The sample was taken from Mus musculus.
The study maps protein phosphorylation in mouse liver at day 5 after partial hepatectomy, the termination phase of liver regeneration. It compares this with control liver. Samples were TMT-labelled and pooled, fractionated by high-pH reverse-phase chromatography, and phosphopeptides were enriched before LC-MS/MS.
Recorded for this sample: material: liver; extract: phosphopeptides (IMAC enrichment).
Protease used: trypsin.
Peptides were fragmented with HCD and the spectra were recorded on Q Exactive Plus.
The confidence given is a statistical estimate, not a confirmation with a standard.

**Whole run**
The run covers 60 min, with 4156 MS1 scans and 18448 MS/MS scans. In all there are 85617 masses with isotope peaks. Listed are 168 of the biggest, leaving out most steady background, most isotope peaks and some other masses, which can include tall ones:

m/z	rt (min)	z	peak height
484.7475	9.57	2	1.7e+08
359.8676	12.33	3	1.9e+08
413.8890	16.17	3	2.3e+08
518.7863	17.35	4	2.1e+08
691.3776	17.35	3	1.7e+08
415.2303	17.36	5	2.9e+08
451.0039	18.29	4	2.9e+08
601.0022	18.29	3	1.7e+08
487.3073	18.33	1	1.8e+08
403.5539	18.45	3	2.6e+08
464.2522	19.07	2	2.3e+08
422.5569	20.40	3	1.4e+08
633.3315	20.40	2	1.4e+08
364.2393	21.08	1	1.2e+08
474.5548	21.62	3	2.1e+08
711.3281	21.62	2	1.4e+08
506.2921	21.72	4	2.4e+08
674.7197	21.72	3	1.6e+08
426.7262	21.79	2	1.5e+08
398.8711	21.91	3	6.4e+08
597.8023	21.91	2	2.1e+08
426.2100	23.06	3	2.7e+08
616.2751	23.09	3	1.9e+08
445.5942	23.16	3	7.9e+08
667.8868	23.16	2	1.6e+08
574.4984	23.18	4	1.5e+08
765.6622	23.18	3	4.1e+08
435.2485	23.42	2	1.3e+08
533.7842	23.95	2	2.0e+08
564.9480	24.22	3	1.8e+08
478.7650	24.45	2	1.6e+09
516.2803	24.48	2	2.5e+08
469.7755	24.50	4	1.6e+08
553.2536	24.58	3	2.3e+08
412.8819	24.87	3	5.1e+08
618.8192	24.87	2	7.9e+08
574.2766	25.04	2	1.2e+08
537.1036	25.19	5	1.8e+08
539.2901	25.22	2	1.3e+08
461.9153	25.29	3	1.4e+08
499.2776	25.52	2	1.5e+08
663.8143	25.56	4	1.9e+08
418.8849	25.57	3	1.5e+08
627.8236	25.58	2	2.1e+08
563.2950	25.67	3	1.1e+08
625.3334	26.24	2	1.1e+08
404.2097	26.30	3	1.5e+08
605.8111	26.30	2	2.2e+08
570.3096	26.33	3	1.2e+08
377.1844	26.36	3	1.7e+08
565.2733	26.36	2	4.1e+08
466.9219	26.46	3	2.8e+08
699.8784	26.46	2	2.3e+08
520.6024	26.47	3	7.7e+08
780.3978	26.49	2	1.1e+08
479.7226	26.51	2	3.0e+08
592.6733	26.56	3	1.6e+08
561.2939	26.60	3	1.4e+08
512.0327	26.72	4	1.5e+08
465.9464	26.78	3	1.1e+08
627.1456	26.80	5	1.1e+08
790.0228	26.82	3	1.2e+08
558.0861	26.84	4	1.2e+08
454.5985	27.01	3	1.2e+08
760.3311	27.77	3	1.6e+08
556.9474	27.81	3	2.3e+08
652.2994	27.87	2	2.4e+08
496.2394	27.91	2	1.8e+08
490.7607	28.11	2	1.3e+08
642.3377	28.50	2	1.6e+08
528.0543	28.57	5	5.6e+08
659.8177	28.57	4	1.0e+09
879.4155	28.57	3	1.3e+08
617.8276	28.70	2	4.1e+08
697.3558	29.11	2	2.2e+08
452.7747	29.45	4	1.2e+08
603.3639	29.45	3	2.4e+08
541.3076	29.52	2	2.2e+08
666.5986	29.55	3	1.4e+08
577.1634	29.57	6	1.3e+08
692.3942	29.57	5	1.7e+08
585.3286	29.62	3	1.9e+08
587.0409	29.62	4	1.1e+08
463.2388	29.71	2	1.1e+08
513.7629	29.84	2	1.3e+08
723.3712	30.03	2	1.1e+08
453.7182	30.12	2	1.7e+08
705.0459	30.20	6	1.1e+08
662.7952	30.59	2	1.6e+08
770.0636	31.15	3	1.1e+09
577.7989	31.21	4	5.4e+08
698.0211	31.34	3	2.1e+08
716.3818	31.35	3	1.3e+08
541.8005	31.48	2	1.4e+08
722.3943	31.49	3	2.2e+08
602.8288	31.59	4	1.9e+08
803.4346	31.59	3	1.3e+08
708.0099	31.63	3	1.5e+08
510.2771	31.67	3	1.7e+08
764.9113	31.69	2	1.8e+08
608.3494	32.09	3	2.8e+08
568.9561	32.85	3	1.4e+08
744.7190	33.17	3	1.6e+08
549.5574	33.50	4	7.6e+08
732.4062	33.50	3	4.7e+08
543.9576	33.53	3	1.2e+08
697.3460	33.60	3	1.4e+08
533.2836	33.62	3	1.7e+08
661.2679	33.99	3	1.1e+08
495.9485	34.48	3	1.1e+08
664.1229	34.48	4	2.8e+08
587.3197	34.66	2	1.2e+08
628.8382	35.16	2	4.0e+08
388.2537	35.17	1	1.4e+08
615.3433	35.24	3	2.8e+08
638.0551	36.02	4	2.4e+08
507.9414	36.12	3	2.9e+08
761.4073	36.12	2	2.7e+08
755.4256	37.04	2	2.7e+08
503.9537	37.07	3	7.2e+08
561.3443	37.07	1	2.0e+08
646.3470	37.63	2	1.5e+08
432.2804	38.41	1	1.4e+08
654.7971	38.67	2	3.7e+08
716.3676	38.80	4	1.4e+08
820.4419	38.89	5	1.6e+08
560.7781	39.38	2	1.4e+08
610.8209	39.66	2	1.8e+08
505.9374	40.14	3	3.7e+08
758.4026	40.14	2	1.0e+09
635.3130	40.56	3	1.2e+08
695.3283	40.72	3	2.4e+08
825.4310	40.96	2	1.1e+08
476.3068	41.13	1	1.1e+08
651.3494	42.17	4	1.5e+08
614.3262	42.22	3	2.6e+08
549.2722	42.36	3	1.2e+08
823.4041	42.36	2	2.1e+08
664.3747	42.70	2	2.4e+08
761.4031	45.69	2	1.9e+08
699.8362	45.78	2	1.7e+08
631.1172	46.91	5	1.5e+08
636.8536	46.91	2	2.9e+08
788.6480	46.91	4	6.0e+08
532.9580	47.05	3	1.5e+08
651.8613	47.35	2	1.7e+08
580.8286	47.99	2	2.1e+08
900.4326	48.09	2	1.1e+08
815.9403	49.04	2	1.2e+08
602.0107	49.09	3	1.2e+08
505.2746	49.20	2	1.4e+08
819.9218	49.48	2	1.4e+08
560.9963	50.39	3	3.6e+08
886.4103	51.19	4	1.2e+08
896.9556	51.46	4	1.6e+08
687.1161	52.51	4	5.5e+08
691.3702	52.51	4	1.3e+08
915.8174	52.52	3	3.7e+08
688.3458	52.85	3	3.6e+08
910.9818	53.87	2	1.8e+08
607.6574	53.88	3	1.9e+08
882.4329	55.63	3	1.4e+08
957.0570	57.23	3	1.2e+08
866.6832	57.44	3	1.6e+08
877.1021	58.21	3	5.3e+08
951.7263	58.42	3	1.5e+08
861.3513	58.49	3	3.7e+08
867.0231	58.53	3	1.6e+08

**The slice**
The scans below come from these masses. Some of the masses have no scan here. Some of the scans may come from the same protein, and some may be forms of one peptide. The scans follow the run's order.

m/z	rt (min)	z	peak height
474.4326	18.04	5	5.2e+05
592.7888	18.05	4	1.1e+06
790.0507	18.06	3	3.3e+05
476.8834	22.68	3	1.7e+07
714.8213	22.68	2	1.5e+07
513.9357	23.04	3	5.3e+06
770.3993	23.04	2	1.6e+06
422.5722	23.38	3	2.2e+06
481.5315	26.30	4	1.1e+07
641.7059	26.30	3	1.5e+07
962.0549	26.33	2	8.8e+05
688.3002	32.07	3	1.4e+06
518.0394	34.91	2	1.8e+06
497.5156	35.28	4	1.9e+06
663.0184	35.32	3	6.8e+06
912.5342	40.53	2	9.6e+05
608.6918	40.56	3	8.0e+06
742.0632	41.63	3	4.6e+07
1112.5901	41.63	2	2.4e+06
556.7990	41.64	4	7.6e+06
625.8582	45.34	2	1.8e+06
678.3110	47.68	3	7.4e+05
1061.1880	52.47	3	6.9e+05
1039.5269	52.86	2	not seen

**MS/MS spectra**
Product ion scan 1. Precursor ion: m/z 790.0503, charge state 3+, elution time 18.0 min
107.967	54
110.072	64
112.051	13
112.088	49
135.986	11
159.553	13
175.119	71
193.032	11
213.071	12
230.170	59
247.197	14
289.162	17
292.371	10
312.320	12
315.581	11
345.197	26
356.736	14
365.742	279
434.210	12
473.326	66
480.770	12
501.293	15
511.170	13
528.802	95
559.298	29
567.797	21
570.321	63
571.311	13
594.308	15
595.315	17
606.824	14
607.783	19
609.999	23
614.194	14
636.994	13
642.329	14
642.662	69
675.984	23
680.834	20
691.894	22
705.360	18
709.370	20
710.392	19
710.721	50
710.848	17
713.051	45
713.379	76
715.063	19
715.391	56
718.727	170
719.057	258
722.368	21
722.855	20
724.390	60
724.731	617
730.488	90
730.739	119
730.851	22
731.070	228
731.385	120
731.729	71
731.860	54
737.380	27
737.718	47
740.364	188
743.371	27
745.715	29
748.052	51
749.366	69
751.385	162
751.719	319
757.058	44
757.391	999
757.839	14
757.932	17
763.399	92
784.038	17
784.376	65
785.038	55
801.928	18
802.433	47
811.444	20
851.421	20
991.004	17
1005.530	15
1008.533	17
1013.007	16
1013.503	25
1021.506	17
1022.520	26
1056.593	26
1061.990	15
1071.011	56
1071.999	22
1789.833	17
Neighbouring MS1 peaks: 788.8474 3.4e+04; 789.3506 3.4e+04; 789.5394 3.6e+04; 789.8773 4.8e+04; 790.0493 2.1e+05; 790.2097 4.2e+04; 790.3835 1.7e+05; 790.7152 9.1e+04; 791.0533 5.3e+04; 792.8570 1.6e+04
Fragment annotation: p-H3PO4+++ (757.391); y4++ (365.742); y7++ (528.802); y2 (473.326); p-NH3+++ (784.376); H immonium (110.072); b3-H3PO4 (570.321); intact tag (230.170); R-NH3 immonium (112.088); y7 (1056.593); b1 (345.197); b8-H3PO4++ (607.783); y12-H3PO4++ (801.928); p-H2O+++ (784.038); b2 (501.293); y4-H2O++ (356.736); y9-H3PO4++ (606.824); b6-H3PO4++ (480.770)
Candidate sequences:
1. (tmt)-DRS(ph)PHRSS(ph)PNDTRPK(tmt) (0.85)
2. (tmt)-DRS(ph)PHRS(ph)SPNDTRPK(tmt) (0.10)
The doubt is over which residue is modified.

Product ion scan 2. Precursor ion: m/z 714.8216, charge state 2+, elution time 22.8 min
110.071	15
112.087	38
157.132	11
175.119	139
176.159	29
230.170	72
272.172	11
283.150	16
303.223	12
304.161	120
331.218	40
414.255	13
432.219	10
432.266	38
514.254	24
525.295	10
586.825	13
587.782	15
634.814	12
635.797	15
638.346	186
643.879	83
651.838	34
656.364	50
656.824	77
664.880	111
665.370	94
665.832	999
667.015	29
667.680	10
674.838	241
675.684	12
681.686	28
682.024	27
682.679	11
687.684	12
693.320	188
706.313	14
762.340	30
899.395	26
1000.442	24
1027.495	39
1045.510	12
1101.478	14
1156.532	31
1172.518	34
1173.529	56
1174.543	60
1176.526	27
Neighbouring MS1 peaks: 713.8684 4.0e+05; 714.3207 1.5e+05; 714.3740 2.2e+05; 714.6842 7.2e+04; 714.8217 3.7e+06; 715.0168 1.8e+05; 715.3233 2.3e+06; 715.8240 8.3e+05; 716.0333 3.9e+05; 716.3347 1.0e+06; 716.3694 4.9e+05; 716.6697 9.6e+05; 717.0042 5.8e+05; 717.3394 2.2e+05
Fragment annotation: p-H3PO4++ (665.832); y5 (693.320); b4-H3PO4 (638.346); y1 (175.119); y2 (304.161); intact tag (230.170); b1 (331.218); R-NH3 immonium (112.087); b2 (432.266); y6-H3PO4 (762.340); y7-H3PO4 (899.395); y8-H3PO4 (1000.442); b7-H3PO4++ (514.254); H immonium (110.071); p-NH3++ (706.313); b2-H2O (414.255); a1 (303.223)
Candidate sequences:
1. (tmt)-TTHS(ph)PYEER (0.99)

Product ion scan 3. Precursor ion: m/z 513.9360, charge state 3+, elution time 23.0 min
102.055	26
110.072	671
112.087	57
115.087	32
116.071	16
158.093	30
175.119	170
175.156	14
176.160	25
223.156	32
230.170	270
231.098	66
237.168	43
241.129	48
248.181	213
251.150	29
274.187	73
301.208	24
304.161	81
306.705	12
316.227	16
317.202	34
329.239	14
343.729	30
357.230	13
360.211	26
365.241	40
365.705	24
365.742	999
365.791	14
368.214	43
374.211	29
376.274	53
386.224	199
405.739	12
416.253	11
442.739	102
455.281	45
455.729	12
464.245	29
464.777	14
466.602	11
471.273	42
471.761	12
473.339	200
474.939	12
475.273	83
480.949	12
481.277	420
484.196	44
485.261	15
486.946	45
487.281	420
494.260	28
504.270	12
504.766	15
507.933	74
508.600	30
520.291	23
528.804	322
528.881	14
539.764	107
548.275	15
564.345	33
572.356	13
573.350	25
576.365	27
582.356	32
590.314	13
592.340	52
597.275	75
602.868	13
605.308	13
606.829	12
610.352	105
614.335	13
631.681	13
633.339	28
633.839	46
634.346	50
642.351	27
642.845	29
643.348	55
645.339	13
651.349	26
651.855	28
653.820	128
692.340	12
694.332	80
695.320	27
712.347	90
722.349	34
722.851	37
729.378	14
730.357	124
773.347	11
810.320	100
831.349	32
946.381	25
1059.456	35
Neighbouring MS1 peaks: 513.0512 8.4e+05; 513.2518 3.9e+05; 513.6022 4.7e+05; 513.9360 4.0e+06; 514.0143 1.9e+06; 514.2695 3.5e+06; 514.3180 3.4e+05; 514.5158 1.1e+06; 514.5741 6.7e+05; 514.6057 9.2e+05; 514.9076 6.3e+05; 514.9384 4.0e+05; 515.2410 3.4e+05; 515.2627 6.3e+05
Fragment annotation: y4++ (365.742); p-H3PO4+++ (481.277); y7++ (528.804); intact tag (230.170); b2-H3PO4 (386.224); b5 (810.320); b5-H3PO4 (712.347); p-H2O+++ (507.933); R-NH3 immonium (112.087); y1 (376.274); b2 (484.196); y2++ (237.168); y6-H2O++ (471.273); b1 (317.202); y7-NH3++ (520.291); y4-NH3++ (357.230); y6-NH3++ (471.761); y3-NH3++ (306.705)
Candidate sequences:
1. (tmt)-SS(ph)PNDTRPK(tmt) (0.90)

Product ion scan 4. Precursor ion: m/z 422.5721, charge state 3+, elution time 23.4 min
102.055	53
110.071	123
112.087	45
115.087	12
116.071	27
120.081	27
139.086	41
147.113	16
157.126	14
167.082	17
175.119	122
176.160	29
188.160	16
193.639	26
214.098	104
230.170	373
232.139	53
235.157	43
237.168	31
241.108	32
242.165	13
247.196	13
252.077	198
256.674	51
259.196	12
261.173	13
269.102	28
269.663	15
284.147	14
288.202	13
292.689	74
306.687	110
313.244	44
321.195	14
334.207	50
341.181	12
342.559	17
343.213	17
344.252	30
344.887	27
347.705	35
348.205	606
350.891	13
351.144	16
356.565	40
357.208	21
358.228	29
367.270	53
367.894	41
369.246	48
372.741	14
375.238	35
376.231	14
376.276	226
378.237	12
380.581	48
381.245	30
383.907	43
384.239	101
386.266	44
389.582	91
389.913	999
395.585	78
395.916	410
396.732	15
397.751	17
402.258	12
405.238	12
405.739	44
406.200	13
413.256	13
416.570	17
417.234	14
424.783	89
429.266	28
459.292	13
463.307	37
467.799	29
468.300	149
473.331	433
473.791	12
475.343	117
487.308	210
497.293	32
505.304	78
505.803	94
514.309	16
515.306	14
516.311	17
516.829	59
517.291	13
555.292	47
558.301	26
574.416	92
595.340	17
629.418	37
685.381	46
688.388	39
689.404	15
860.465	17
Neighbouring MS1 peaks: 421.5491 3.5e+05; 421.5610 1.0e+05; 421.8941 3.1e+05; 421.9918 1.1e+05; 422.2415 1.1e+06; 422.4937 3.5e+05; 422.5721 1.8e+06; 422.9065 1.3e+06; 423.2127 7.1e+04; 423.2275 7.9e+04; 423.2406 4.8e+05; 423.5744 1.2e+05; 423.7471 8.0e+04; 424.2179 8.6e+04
Fragment annotation: nothing assigned
Candidate sequences: no peptide assigned

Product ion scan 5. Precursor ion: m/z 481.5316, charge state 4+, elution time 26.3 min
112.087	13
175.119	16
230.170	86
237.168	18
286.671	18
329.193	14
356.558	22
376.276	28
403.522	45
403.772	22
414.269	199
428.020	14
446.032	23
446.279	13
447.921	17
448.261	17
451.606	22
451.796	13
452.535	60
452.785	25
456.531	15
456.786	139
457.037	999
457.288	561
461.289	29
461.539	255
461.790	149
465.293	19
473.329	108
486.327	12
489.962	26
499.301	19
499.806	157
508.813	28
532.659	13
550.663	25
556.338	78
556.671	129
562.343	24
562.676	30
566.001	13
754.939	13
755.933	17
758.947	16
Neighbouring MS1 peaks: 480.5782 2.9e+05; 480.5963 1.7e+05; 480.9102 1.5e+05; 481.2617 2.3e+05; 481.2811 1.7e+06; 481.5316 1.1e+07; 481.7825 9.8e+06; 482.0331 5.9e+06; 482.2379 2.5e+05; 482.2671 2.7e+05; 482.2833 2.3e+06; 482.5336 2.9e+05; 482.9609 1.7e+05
Fragment annotation: p-H3PO4++++ (457.037); p-H3PO4++++ iso1 (457.288); y5++ (414.269); b5-H3PO4++ (499.806); b4-NH3++ (456.786); y2 (473.329); intact tag (230.170); y1 (376.276); b4++ (465.293); y2++ (237.168); y8++++ (428.020); R-NH3 immonium (112.087)
Candidate sequences:
1. (ac)-GDK(tmt)K(tmt)S(ph)PTRPK(tmt) (0.99)

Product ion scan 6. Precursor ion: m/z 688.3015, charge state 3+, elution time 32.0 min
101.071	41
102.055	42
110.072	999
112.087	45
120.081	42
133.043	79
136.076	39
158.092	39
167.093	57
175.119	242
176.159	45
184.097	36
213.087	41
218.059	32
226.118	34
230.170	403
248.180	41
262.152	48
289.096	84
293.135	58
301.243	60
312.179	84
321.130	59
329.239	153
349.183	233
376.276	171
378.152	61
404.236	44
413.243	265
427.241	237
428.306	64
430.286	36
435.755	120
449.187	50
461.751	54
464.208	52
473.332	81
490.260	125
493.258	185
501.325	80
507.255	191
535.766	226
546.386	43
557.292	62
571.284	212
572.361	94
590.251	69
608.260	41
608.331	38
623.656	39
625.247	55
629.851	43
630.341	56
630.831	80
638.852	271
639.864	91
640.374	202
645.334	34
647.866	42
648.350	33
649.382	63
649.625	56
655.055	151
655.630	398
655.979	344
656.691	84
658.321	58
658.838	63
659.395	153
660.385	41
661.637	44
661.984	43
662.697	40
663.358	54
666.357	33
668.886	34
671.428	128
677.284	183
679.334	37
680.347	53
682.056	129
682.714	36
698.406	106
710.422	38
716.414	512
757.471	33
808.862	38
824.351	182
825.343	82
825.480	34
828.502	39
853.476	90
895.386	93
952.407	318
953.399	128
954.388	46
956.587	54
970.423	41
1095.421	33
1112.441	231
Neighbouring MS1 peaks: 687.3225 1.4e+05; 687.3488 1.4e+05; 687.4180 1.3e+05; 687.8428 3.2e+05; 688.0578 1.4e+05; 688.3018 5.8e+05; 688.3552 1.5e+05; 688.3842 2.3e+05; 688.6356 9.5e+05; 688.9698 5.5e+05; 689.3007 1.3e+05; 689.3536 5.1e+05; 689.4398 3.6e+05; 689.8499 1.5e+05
Fragment annotation: H immonium (110.072); b6 (716.414); intact tag (230.170); y10-H3PO4 (952.407); y1 (175.119); b7++ (427.241); y3 (349.183); y11-H3PO4 (1112.441); b9++ (535.766); b10++ (571.284); b8++ (507.255); y7-H3PO4 (677.284); y8-H3PO4 (824.351); b5 (659.395); b1 (329.239); b6-H2O (698.406); b4 (572.361); y9-H3PO4 (895.386); b7 (853.476); internal-C(cam)GA (289.096); a3 (473.332); b3 (501.325); C(cam) immonium (133.043); y6-H2O (590.251); a1 (301.243); y4 (464.208); y2 (262.152); R-NH3 immonium (112.087); F immonium (120.081); y6 (608.260); y1-NH3 (158.092); b15-H3PO4++ (808.862); b12-H3PO4++ (679.334); b2 (430.286); a7 (825.480); internal-C(cam)G (218.059)
Candidate sequences:
1. (tmt)-VTAASGHC(cam)GAFS(ph)GSDSSR (0.85)
2. (tmt)-VTAASGHC(cam)GAFSGS(ph)DSSR (0.15)
The doubt is over which residue is modified.

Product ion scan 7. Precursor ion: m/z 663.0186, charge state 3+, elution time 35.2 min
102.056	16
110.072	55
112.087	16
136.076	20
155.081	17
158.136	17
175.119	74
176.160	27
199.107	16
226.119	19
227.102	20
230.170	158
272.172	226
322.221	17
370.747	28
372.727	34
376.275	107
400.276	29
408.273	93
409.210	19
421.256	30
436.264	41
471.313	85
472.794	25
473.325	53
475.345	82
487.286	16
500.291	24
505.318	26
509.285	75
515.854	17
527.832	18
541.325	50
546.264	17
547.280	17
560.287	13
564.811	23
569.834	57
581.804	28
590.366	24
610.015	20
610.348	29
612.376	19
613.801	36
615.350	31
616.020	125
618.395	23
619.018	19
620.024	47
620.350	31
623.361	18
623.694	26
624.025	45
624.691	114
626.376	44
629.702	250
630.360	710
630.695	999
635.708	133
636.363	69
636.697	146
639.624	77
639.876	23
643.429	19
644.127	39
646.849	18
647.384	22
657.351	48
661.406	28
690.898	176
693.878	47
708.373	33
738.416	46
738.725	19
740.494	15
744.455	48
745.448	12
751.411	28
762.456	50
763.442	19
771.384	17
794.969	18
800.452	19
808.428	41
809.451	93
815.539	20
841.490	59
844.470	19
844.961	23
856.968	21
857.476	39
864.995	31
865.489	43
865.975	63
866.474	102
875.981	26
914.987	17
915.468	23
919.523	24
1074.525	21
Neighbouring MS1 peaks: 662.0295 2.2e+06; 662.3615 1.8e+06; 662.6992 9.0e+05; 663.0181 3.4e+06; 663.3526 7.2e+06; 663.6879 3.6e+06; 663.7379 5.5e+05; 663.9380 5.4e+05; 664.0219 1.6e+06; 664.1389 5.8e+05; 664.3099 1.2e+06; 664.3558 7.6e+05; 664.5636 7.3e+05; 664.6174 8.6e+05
Fragment annotation: p-H3PO4+++ iso1 (630.695); p-H3PO4+++ (630.360); y2 (272.172); b8++ (690.898); intact tag (230.170); b3++ (408.273); b11-H3PO4++ (809.451); y5-H3PO4 (509.285); y1 (175.119); b6++ (569.834); H immonium (110.072); b5++ (541.325); b7++ (626.376); y8-H3PO4 (808.428); y7-H3PO4 (751.411); b4++ (472.794); y10-H3PO4 (1074.525); b3 (815.539); R-NH3 immonium (112.087); E immonium (102.056)
Candidate sequences:
1. (tmt)-LK(tmt)DEHGLEPAS(ph)PR (0.99)

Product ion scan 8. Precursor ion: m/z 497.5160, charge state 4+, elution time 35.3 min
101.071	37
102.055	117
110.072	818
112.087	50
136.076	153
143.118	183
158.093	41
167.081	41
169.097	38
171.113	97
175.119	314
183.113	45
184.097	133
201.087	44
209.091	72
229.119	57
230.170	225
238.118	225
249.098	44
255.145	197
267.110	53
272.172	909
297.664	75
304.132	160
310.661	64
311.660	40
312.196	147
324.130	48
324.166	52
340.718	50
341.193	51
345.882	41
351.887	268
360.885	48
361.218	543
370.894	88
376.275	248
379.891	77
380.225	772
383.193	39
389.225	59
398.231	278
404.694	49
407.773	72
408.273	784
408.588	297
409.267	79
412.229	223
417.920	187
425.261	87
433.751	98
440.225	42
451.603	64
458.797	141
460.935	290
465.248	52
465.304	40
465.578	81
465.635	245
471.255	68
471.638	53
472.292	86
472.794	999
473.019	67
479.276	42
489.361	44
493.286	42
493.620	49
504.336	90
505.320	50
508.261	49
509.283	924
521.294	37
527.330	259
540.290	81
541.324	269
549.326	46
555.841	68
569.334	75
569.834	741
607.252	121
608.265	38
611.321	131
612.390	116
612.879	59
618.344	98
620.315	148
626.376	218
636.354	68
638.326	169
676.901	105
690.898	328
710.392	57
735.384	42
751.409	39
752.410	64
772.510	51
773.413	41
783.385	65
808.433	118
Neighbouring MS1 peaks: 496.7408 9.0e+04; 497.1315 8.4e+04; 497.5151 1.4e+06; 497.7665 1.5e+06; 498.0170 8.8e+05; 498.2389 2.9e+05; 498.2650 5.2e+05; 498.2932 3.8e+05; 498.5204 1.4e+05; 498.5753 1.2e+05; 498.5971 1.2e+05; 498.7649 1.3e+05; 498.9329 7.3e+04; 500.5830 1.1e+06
Same neutral mass as scan 7, at another charge and at about the same time. Shared peaks include scan 7's b3++, b4++, b5++, b6++, b7++, b8++, y1 and y2.
Fragment annotation: b4++ (472.794); y5-H3PO4 (509.283); y2 (272.172); H immonium (110.072); b3++ (408.273); b6+++ (380.225); b6++ (569.834); b5+++ (361.218); b8++ (690.898); y1 (175.119); b8+++ (460.935); b5++ (541.324); intact tag (230.170); y4-H3PO4 (412.229); b7++ (626.376); y2-NH3 (255.145); b7+++ (417.920); internal-GL-CO (143.118); y6-H3PO4 (638.326); y5++ (304.132); y8-H3PO4 (808.433); E immonium (102.055); internal-GL (171.113); p-H3PO4++++ (473.019); internal-EH (267.110); y3-H3PO4 (341.193); R-NH3 immonium (112.087); b9+++ iso1 (493.620); internal-EHG (324.130); internal-EH-H2O (249.098); b9+++ (493.286); y1-NH3 (158.093); y7-H3PO4 (751.409); internal-PA (169.097)
Candidate sequences:
1. (tmt)-LK(tmt)DEHGLEPAS(ph)PR (0.99)

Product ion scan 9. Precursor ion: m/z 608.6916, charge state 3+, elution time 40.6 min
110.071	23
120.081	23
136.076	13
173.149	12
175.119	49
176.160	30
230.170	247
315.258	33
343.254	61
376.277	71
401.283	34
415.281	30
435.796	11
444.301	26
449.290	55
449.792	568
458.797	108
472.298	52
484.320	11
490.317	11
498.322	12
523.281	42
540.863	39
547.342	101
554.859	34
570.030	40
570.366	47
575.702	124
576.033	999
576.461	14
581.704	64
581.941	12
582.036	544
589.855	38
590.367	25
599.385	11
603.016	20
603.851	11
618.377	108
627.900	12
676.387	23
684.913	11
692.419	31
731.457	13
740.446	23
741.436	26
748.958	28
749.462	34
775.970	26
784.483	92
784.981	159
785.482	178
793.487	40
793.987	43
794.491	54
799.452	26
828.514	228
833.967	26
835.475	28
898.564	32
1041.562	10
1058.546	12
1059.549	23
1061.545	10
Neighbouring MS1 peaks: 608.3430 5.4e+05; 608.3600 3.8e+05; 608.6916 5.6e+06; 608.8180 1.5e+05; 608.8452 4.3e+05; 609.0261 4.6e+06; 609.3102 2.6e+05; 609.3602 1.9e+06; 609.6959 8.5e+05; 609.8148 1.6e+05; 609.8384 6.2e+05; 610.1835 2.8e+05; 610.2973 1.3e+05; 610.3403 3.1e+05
Fragment annotation: p-H3PO4+++ (576.033); b4-H3PO4++ (449.792); intact tag (230.170); y6 (828.514); y4 (618.377); y3 (547.342); y1 (376.277); b1 (343.254); b2 (472.298); b6-H3PO4++ (554.859); a1 (315.258); b4-H3PO4 (898.564); y9-H3PO4++ (692.419); b3++ (415.281); a2 (444.301); p-NH3+++ (603.016); y5 (731.457); y8-H3PO4++ (627.900); b5-H3PO4++ (498.322); b6++ (603.851); y2 (490.317)
Candidate sequences:
1. (tmt)-LEK(tmt)S(ph)PLAGNK(tmt) (0.99)

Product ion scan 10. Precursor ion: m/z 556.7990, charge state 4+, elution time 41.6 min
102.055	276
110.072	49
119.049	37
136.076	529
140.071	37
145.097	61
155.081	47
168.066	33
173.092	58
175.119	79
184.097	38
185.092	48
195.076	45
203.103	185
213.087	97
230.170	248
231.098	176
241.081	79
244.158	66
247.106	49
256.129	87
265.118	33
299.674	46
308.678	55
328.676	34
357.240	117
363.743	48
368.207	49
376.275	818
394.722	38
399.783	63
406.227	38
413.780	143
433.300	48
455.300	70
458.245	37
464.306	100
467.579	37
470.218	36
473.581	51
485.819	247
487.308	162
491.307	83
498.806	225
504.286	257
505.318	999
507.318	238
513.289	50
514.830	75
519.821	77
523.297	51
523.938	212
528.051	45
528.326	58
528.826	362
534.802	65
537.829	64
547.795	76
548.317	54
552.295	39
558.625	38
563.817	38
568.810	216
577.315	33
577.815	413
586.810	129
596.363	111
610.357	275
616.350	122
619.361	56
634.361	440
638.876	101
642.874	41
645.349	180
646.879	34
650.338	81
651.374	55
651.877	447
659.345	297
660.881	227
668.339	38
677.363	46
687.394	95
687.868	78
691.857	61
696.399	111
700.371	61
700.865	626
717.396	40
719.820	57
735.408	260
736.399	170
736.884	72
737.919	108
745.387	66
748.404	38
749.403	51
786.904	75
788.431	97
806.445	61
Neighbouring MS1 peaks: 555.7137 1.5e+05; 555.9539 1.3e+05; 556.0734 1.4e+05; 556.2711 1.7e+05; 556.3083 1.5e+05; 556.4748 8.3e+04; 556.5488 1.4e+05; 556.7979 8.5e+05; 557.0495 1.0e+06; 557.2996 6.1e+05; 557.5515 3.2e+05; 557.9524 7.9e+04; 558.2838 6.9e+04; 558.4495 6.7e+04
Fragment annotation: y2 (505.318); y1 (376.275); b8-H2O++ (700.865); Y immonium (136.076); y3 (634.361); b6++ (577.815); b6-H3PO4++ (528.826); b7++ (659.345); E immonium (102.055); b7-H3PO4++ (610.357); y4 (735.408); b5-H2O++ (504.286); intact tag (230.170); b8-H3PO4++ (660.881); b6-H2O++ (568.810); internal-TE-CO (203.103); internal-TE (231.098); y2-H2O (487.308); b4-H3PO4++ (413.780); y3-H2O (616.350); b3-H3PO4++ (357.240); b9-H3PO4++ (696.399); b5-H3PO4++ (464.306); internal-TE-H2O (213.087); y5-H2O (788.431); b7-H2O++ (650.338); b10-H2O++ (786.904); y2-H2O++ (244.158); b9++ (745.387); y5 (806.445); internal-TA-CO (145.097); internal-TA (173.092); y3-H2O++ (308.678); b5++ (513.289); internal-YT-H2O (247.106); y4++ (368.207); internal-TA-H2O (155.081); y4-H2O (717.396); p-H2O++++ (552.295); b3++ (406.227); y5-H2O++ (394.722); internal-YT (265.118)
Candidate sequences:
1. (tmt)-K(tmt)GS(ph)ITEYTATEEK(tmt) (0.99)

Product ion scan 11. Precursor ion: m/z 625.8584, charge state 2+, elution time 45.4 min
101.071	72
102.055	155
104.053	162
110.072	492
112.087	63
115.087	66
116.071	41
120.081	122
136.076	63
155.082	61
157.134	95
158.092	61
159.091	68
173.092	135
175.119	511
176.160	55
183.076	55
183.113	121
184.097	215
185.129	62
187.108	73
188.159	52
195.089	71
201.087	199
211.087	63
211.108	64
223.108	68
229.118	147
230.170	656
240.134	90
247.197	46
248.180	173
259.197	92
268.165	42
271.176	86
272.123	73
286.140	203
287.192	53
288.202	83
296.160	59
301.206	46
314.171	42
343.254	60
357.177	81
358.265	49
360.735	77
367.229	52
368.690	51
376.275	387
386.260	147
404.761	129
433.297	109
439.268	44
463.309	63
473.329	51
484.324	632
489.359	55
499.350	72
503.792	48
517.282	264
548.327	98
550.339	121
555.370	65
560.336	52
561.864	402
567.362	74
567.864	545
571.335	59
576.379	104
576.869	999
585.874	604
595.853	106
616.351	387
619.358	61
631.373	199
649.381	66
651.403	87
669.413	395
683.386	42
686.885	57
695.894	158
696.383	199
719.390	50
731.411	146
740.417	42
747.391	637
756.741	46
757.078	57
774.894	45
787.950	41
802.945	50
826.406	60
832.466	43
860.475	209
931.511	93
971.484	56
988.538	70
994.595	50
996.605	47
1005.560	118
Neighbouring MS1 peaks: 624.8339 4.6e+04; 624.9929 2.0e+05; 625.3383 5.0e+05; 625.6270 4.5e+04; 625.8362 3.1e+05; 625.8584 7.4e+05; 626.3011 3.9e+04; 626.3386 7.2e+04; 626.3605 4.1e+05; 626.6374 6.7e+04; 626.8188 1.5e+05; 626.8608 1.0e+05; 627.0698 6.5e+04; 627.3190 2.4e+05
Fragment annotation: p-H3PO4++ (576.869); intact tag (230.170); y4 (484.324); y1 (175.119); b5-H3PO4 (669.413); b2 (386.260); a1 (259.197); y2-NH3 (271.176); y2 (288.202); y5-H3PO4 (567.362); R-NH3 immonium (112.087); y1-NH3 (158.092); b1 (287.192); a2 (358.265)
Candidate sequences:
1. (tmt)-GVIST(ph)PVIR (0.90)
2. (tmt)-GVIS(ph)TPVIR (0.10)
The doubt is over which residue is modified.

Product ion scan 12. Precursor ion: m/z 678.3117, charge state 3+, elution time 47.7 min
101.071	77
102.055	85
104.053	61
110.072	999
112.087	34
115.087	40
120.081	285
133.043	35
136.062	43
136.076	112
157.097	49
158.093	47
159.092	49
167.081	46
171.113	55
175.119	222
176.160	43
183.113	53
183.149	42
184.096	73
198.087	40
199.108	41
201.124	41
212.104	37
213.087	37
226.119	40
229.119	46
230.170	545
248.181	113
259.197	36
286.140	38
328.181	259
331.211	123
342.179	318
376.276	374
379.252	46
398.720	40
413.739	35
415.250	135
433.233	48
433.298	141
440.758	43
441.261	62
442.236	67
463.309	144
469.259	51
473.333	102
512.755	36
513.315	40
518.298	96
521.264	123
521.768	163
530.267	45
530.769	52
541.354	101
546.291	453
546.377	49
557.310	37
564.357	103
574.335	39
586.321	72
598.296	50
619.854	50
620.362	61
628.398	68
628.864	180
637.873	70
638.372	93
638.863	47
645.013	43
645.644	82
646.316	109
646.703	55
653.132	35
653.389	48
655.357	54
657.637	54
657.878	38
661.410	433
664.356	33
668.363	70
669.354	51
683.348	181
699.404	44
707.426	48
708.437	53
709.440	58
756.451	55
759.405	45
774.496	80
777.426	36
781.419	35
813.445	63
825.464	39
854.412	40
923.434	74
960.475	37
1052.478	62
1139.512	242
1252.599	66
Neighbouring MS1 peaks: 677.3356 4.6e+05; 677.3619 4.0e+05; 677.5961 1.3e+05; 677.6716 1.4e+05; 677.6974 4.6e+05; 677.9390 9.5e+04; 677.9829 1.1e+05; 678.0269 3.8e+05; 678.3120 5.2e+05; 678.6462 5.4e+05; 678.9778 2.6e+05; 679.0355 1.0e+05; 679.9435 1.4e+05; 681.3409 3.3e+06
Fragment annotation: H immonium (110.072); intact tag (230.170); b3 (546.291); b4++ (342.179); F immonium (120.081); y9-H3PO4 (1139.512); y1 (175.119); b4 (683.348); b2 (415.250); a3 (518.298); E immonium (102.055); p-H3PO4+++ (645.644); Q immonium (101.071); y7-H3PO4 (923.434); b6++ (442.236); y10-H3PO4 (1252.599); y8-H3PO4 (1052.478); M immonium (104.053); a4 (655.357); y3 (469.259); y4 (598.296); b6-H2O++ (433.233); y1-NH3 (158.093); b5++ (398.720); y6 (854.412); R-NH3 immonium (112.087)
Candidate sequences:
1. (tmt)-ANMHISES(ph)QQEFFR (0.90)
2. (tmt)-ANMHIS(ph)ESQQEFFR (0.05)
The doubt is over which residue is modified.

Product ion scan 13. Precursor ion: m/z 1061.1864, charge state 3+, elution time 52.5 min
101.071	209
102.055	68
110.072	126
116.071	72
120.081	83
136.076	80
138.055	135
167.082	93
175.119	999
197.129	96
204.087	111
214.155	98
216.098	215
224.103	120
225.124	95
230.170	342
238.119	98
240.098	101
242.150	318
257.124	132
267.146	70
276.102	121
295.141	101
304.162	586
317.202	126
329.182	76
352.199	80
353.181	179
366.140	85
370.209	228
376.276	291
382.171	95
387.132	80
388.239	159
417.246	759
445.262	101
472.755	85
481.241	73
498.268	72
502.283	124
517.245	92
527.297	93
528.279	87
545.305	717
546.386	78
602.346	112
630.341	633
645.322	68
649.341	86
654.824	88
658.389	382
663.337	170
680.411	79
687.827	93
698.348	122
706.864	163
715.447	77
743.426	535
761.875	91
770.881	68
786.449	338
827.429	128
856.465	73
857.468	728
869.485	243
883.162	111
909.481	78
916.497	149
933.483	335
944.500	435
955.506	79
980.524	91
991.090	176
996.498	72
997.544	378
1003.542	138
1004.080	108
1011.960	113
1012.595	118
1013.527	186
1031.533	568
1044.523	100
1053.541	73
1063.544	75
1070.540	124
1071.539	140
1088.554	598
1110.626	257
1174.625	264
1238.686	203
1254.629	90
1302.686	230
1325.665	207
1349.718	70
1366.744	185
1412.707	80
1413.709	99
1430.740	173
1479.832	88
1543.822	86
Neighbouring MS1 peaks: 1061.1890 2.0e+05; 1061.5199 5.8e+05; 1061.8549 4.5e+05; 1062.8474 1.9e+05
Fragment annotation: y1 (175.119); y3 (417.246); b7 (857.468); y4 (545.305); b5 (630.341); b10 (1088.554); y2 (304.162); b9 (1031.533); b6 (743.426); b8 (944.500); y5 (658.389); y8-CH4SO (997.544); intact tag (230.170); y6 (786.449); y7 (933.483); internal-QL (242.150); y9 (1174.625); y9-CH4SO (1110.626); y7-CH4SO (869.485); y10 (1302.686); internal-QLQ (370.209); internal-SQ (216.098); Q immonium (101.071); b13-H3PO4 (1325.665); y10-CH4SO (1238.686); b9-H2O (1013.527); y11-CH4SO (1366.744); y11 (1430.740); y11-H2O++ (706.864); b2 (388.239); b10-H2O iso1 (1071.539); a9 (1003.542); internal-QQ (257.124); b1 (317.202); b4 (502.283); b10-H2O (1070.540); internal-QM(ox) (276.102); a5 (602.346); b3 (445.262); y8-NH3 (1044.523); y11-NH3 (1413.709); internal-QL-CO (214.155); y4-H2O (527.297); internal-QLQM(ox) (517.245); b12-H3PO4 (1254.629); y12-CH4SO (1479.832); y4-NH3 (528.279); y12 (1543.822); b14-H3PO4 (1412.707); internal-SQL (329.182); internal-QLQQ (498.268); E immonium (102.055)
Candidate sequences:
1. (tmt)-SAGGQLNSSGPS(ph)ASQLQQLQM(ox)QLQLER (0.90)
2. (tmt)-SAGGQLNSSGPSAS(ph)QLQQLQM(ox)QLQLER (0.10)
The doubt is over which residue is modified.

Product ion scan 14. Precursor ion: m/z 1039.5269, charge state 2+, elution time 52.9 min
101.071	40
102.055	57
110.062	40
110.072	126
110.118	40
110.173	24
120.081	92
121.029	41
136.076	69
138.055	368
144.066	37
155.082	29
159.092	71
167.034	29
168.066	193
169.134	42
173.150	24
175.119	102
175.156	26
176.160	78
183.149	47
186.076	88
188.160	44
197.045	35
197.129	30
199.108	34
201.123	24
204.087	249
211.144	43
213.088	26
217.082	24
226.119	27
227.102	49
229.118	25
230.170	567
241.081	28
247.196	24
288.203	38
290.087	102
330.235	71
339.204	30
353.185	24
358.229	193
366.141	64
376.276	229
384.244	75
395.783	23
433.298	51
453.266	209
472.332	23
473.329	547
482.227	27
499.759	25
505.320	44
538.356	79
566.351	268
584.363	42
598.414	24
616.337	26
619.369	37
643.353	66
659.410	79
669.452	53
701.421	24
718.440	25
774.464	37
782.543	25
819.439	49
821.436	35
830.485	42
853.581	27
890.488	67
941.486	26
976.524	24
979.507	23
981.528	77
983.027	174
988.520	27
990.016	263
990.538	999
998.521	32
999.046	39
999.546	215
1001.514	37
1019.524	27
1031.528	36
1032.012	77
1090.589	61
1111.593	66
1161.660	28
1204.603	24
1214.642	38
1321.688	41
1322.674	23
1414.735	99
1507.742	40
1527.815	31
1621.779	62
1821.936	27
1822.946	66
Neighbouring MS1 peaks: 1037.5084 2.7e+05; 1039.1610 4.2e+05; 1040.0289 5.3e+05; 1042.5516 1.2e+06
Fragment annotation: p-H3PO4++ (990.538); intact tag (230.170); y2 (473.329); b4-H3PO4 (566.351); y1 (376.276); b3-H3PO4 (453.266); y10 (1414.735); y3 (659.410); b2 (384.244); W immonium (159.092); y5 (890.488); E immonium (102.055); y4 (819.439); b11-H3PO4 (1321.688); b12-H3PO4 (1507.742); y6-H2O (1001.514); y11 (1527.815); b10-H3PO4 (1161.660); b7 (988.520); y6 (1019.524); y8 (1204.603)
Candidate sequences:
1. (tmt)-PGS(ph)LPLNAEAC(cam)WPK(tmt) (0.99)

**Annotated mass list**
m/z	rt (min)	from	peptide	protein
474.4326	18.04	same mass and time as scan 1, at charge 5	(tmt)-DRS(ph)PHRSS(ph)PNDTRPK(tmt) (site uncertain)	Phf6
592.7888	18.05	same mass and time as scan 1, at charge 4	(tmt)-DRS(ph)PHRSS(ph)PNDTRPK(tmt) (site uncertain)	Phf6
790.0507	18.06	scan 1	(tmt)-DRS(ph)PHRSS(ph)PNDTRPK(tmt) (site uncertain)	Phf6
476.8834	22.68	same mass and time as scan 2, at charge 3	(tmt)-TTHS(ph)PYEER	Rbm15b
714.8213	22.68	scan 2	(tmt)-TTHS(ph)PYEER	Rbm15b
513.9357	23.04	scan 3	(tmt)-SS(ph)PNDTRPK(tmt)	Phf6
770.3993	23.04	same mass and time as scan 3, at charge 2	(tmt)-SS(ph)PNDTRPK(tmt)	Phf6
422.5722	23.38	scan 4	not assigned	-
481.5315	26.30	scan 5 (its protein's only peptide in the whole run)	(ac)-GDK(tmt)K(tmt)S(ph)PTRPK(tmt)	Yaf2 (or a close relative) (rests on one peptide)
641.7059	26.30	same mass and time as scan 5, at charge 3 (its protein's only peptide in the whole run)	(ac)-GDK(tmt)K(tmt)S(ph)PTRPK(tmt)	Yaf2 (or a close relative) (rests on one peptide)
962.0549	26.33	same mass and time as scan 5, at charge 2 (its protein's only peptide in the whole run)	(ac)-GDK(tmt)K(tmt)S(ph)PTRPK(tmt)	Yaf2 (or a close relative) (rests on one peptide)
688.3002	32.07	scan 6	(tmt)-VTAASGHC(cam)GAFS(ph)GSDSSR (site uncertain)	FAM120A
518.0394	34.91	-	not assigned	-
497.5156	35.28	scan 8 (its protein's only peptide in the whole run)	(tmt)-LK(tmt)DEHGLEPAS(ph)PR	Chd2 (rests on one peptide)
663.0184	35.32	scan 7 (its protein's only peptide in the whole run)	(tmt)-LK(tmt)DEHGLEPAS(ph)PR	Chd2 (rests on one peptide)
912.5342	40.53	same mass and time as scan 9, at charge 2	(tmt)-LEK(tmt)S(ph)PLAGNK(tmt)	Phf2
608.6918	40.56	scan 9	(tmt)-LEK(tmt)S(ph)PLAGNK(tmt)	Phf2
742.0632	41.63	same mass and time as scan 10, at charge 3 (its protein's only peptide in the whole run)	(tmt)-K(tmt)GS(ph)ITEYTATEEK(tmt)	Bnip2 (rests on one peptide)
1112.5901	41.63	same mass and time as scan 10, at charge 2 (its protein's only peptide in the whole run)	(tmt)-K(tmt)GS(ph)ITEYTATEEK(tmt)	Bnip2 (rests on one peptide)
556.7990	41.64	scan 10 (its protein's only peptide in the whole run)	(tmt)-K(tmt)GS(ph)ITEYTATEEK(tmt)	Bnip2 (rests on one peptide)
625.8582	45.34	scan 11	(tmt)-GVIST(ph)PVIR (site uncertain)	FAM120A
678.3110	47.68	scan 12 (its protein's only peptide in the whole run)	(tmt)-ANMHISES(ph)QQEFFR (site uncertain)	Uncharacterized protein C1orf21 homolog (Q8K207) (rests on one peptide)
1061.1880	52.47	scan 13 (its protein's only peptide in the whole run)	(tmt)-SAGGQLNSSGPS(ph)ASQLQQLQM(ox)QLQLER (site uncertain)	Kcmf1 (rests on one peptide)
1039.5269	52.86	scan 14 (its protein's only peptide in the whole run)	(tmt)-PGS(ph)LPLNAEAC(cam)WPK(tmt)	Hmgcs1 (rests on one peptide)

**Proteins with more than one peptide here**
- Scans 1 and 3: 2 peptides of PHD finger protein 6 (Phf6, Q9D4J7). These scans cover residues 197-211 of its 364 residues.
- Scans 6 and 11: 2 peptides of Constitutive coactivator of PPAR-gamma-like protein 1 (FAM120A, Q6A0A9). These scans cover residues 910-927 and 985-993 of its 1112 residues.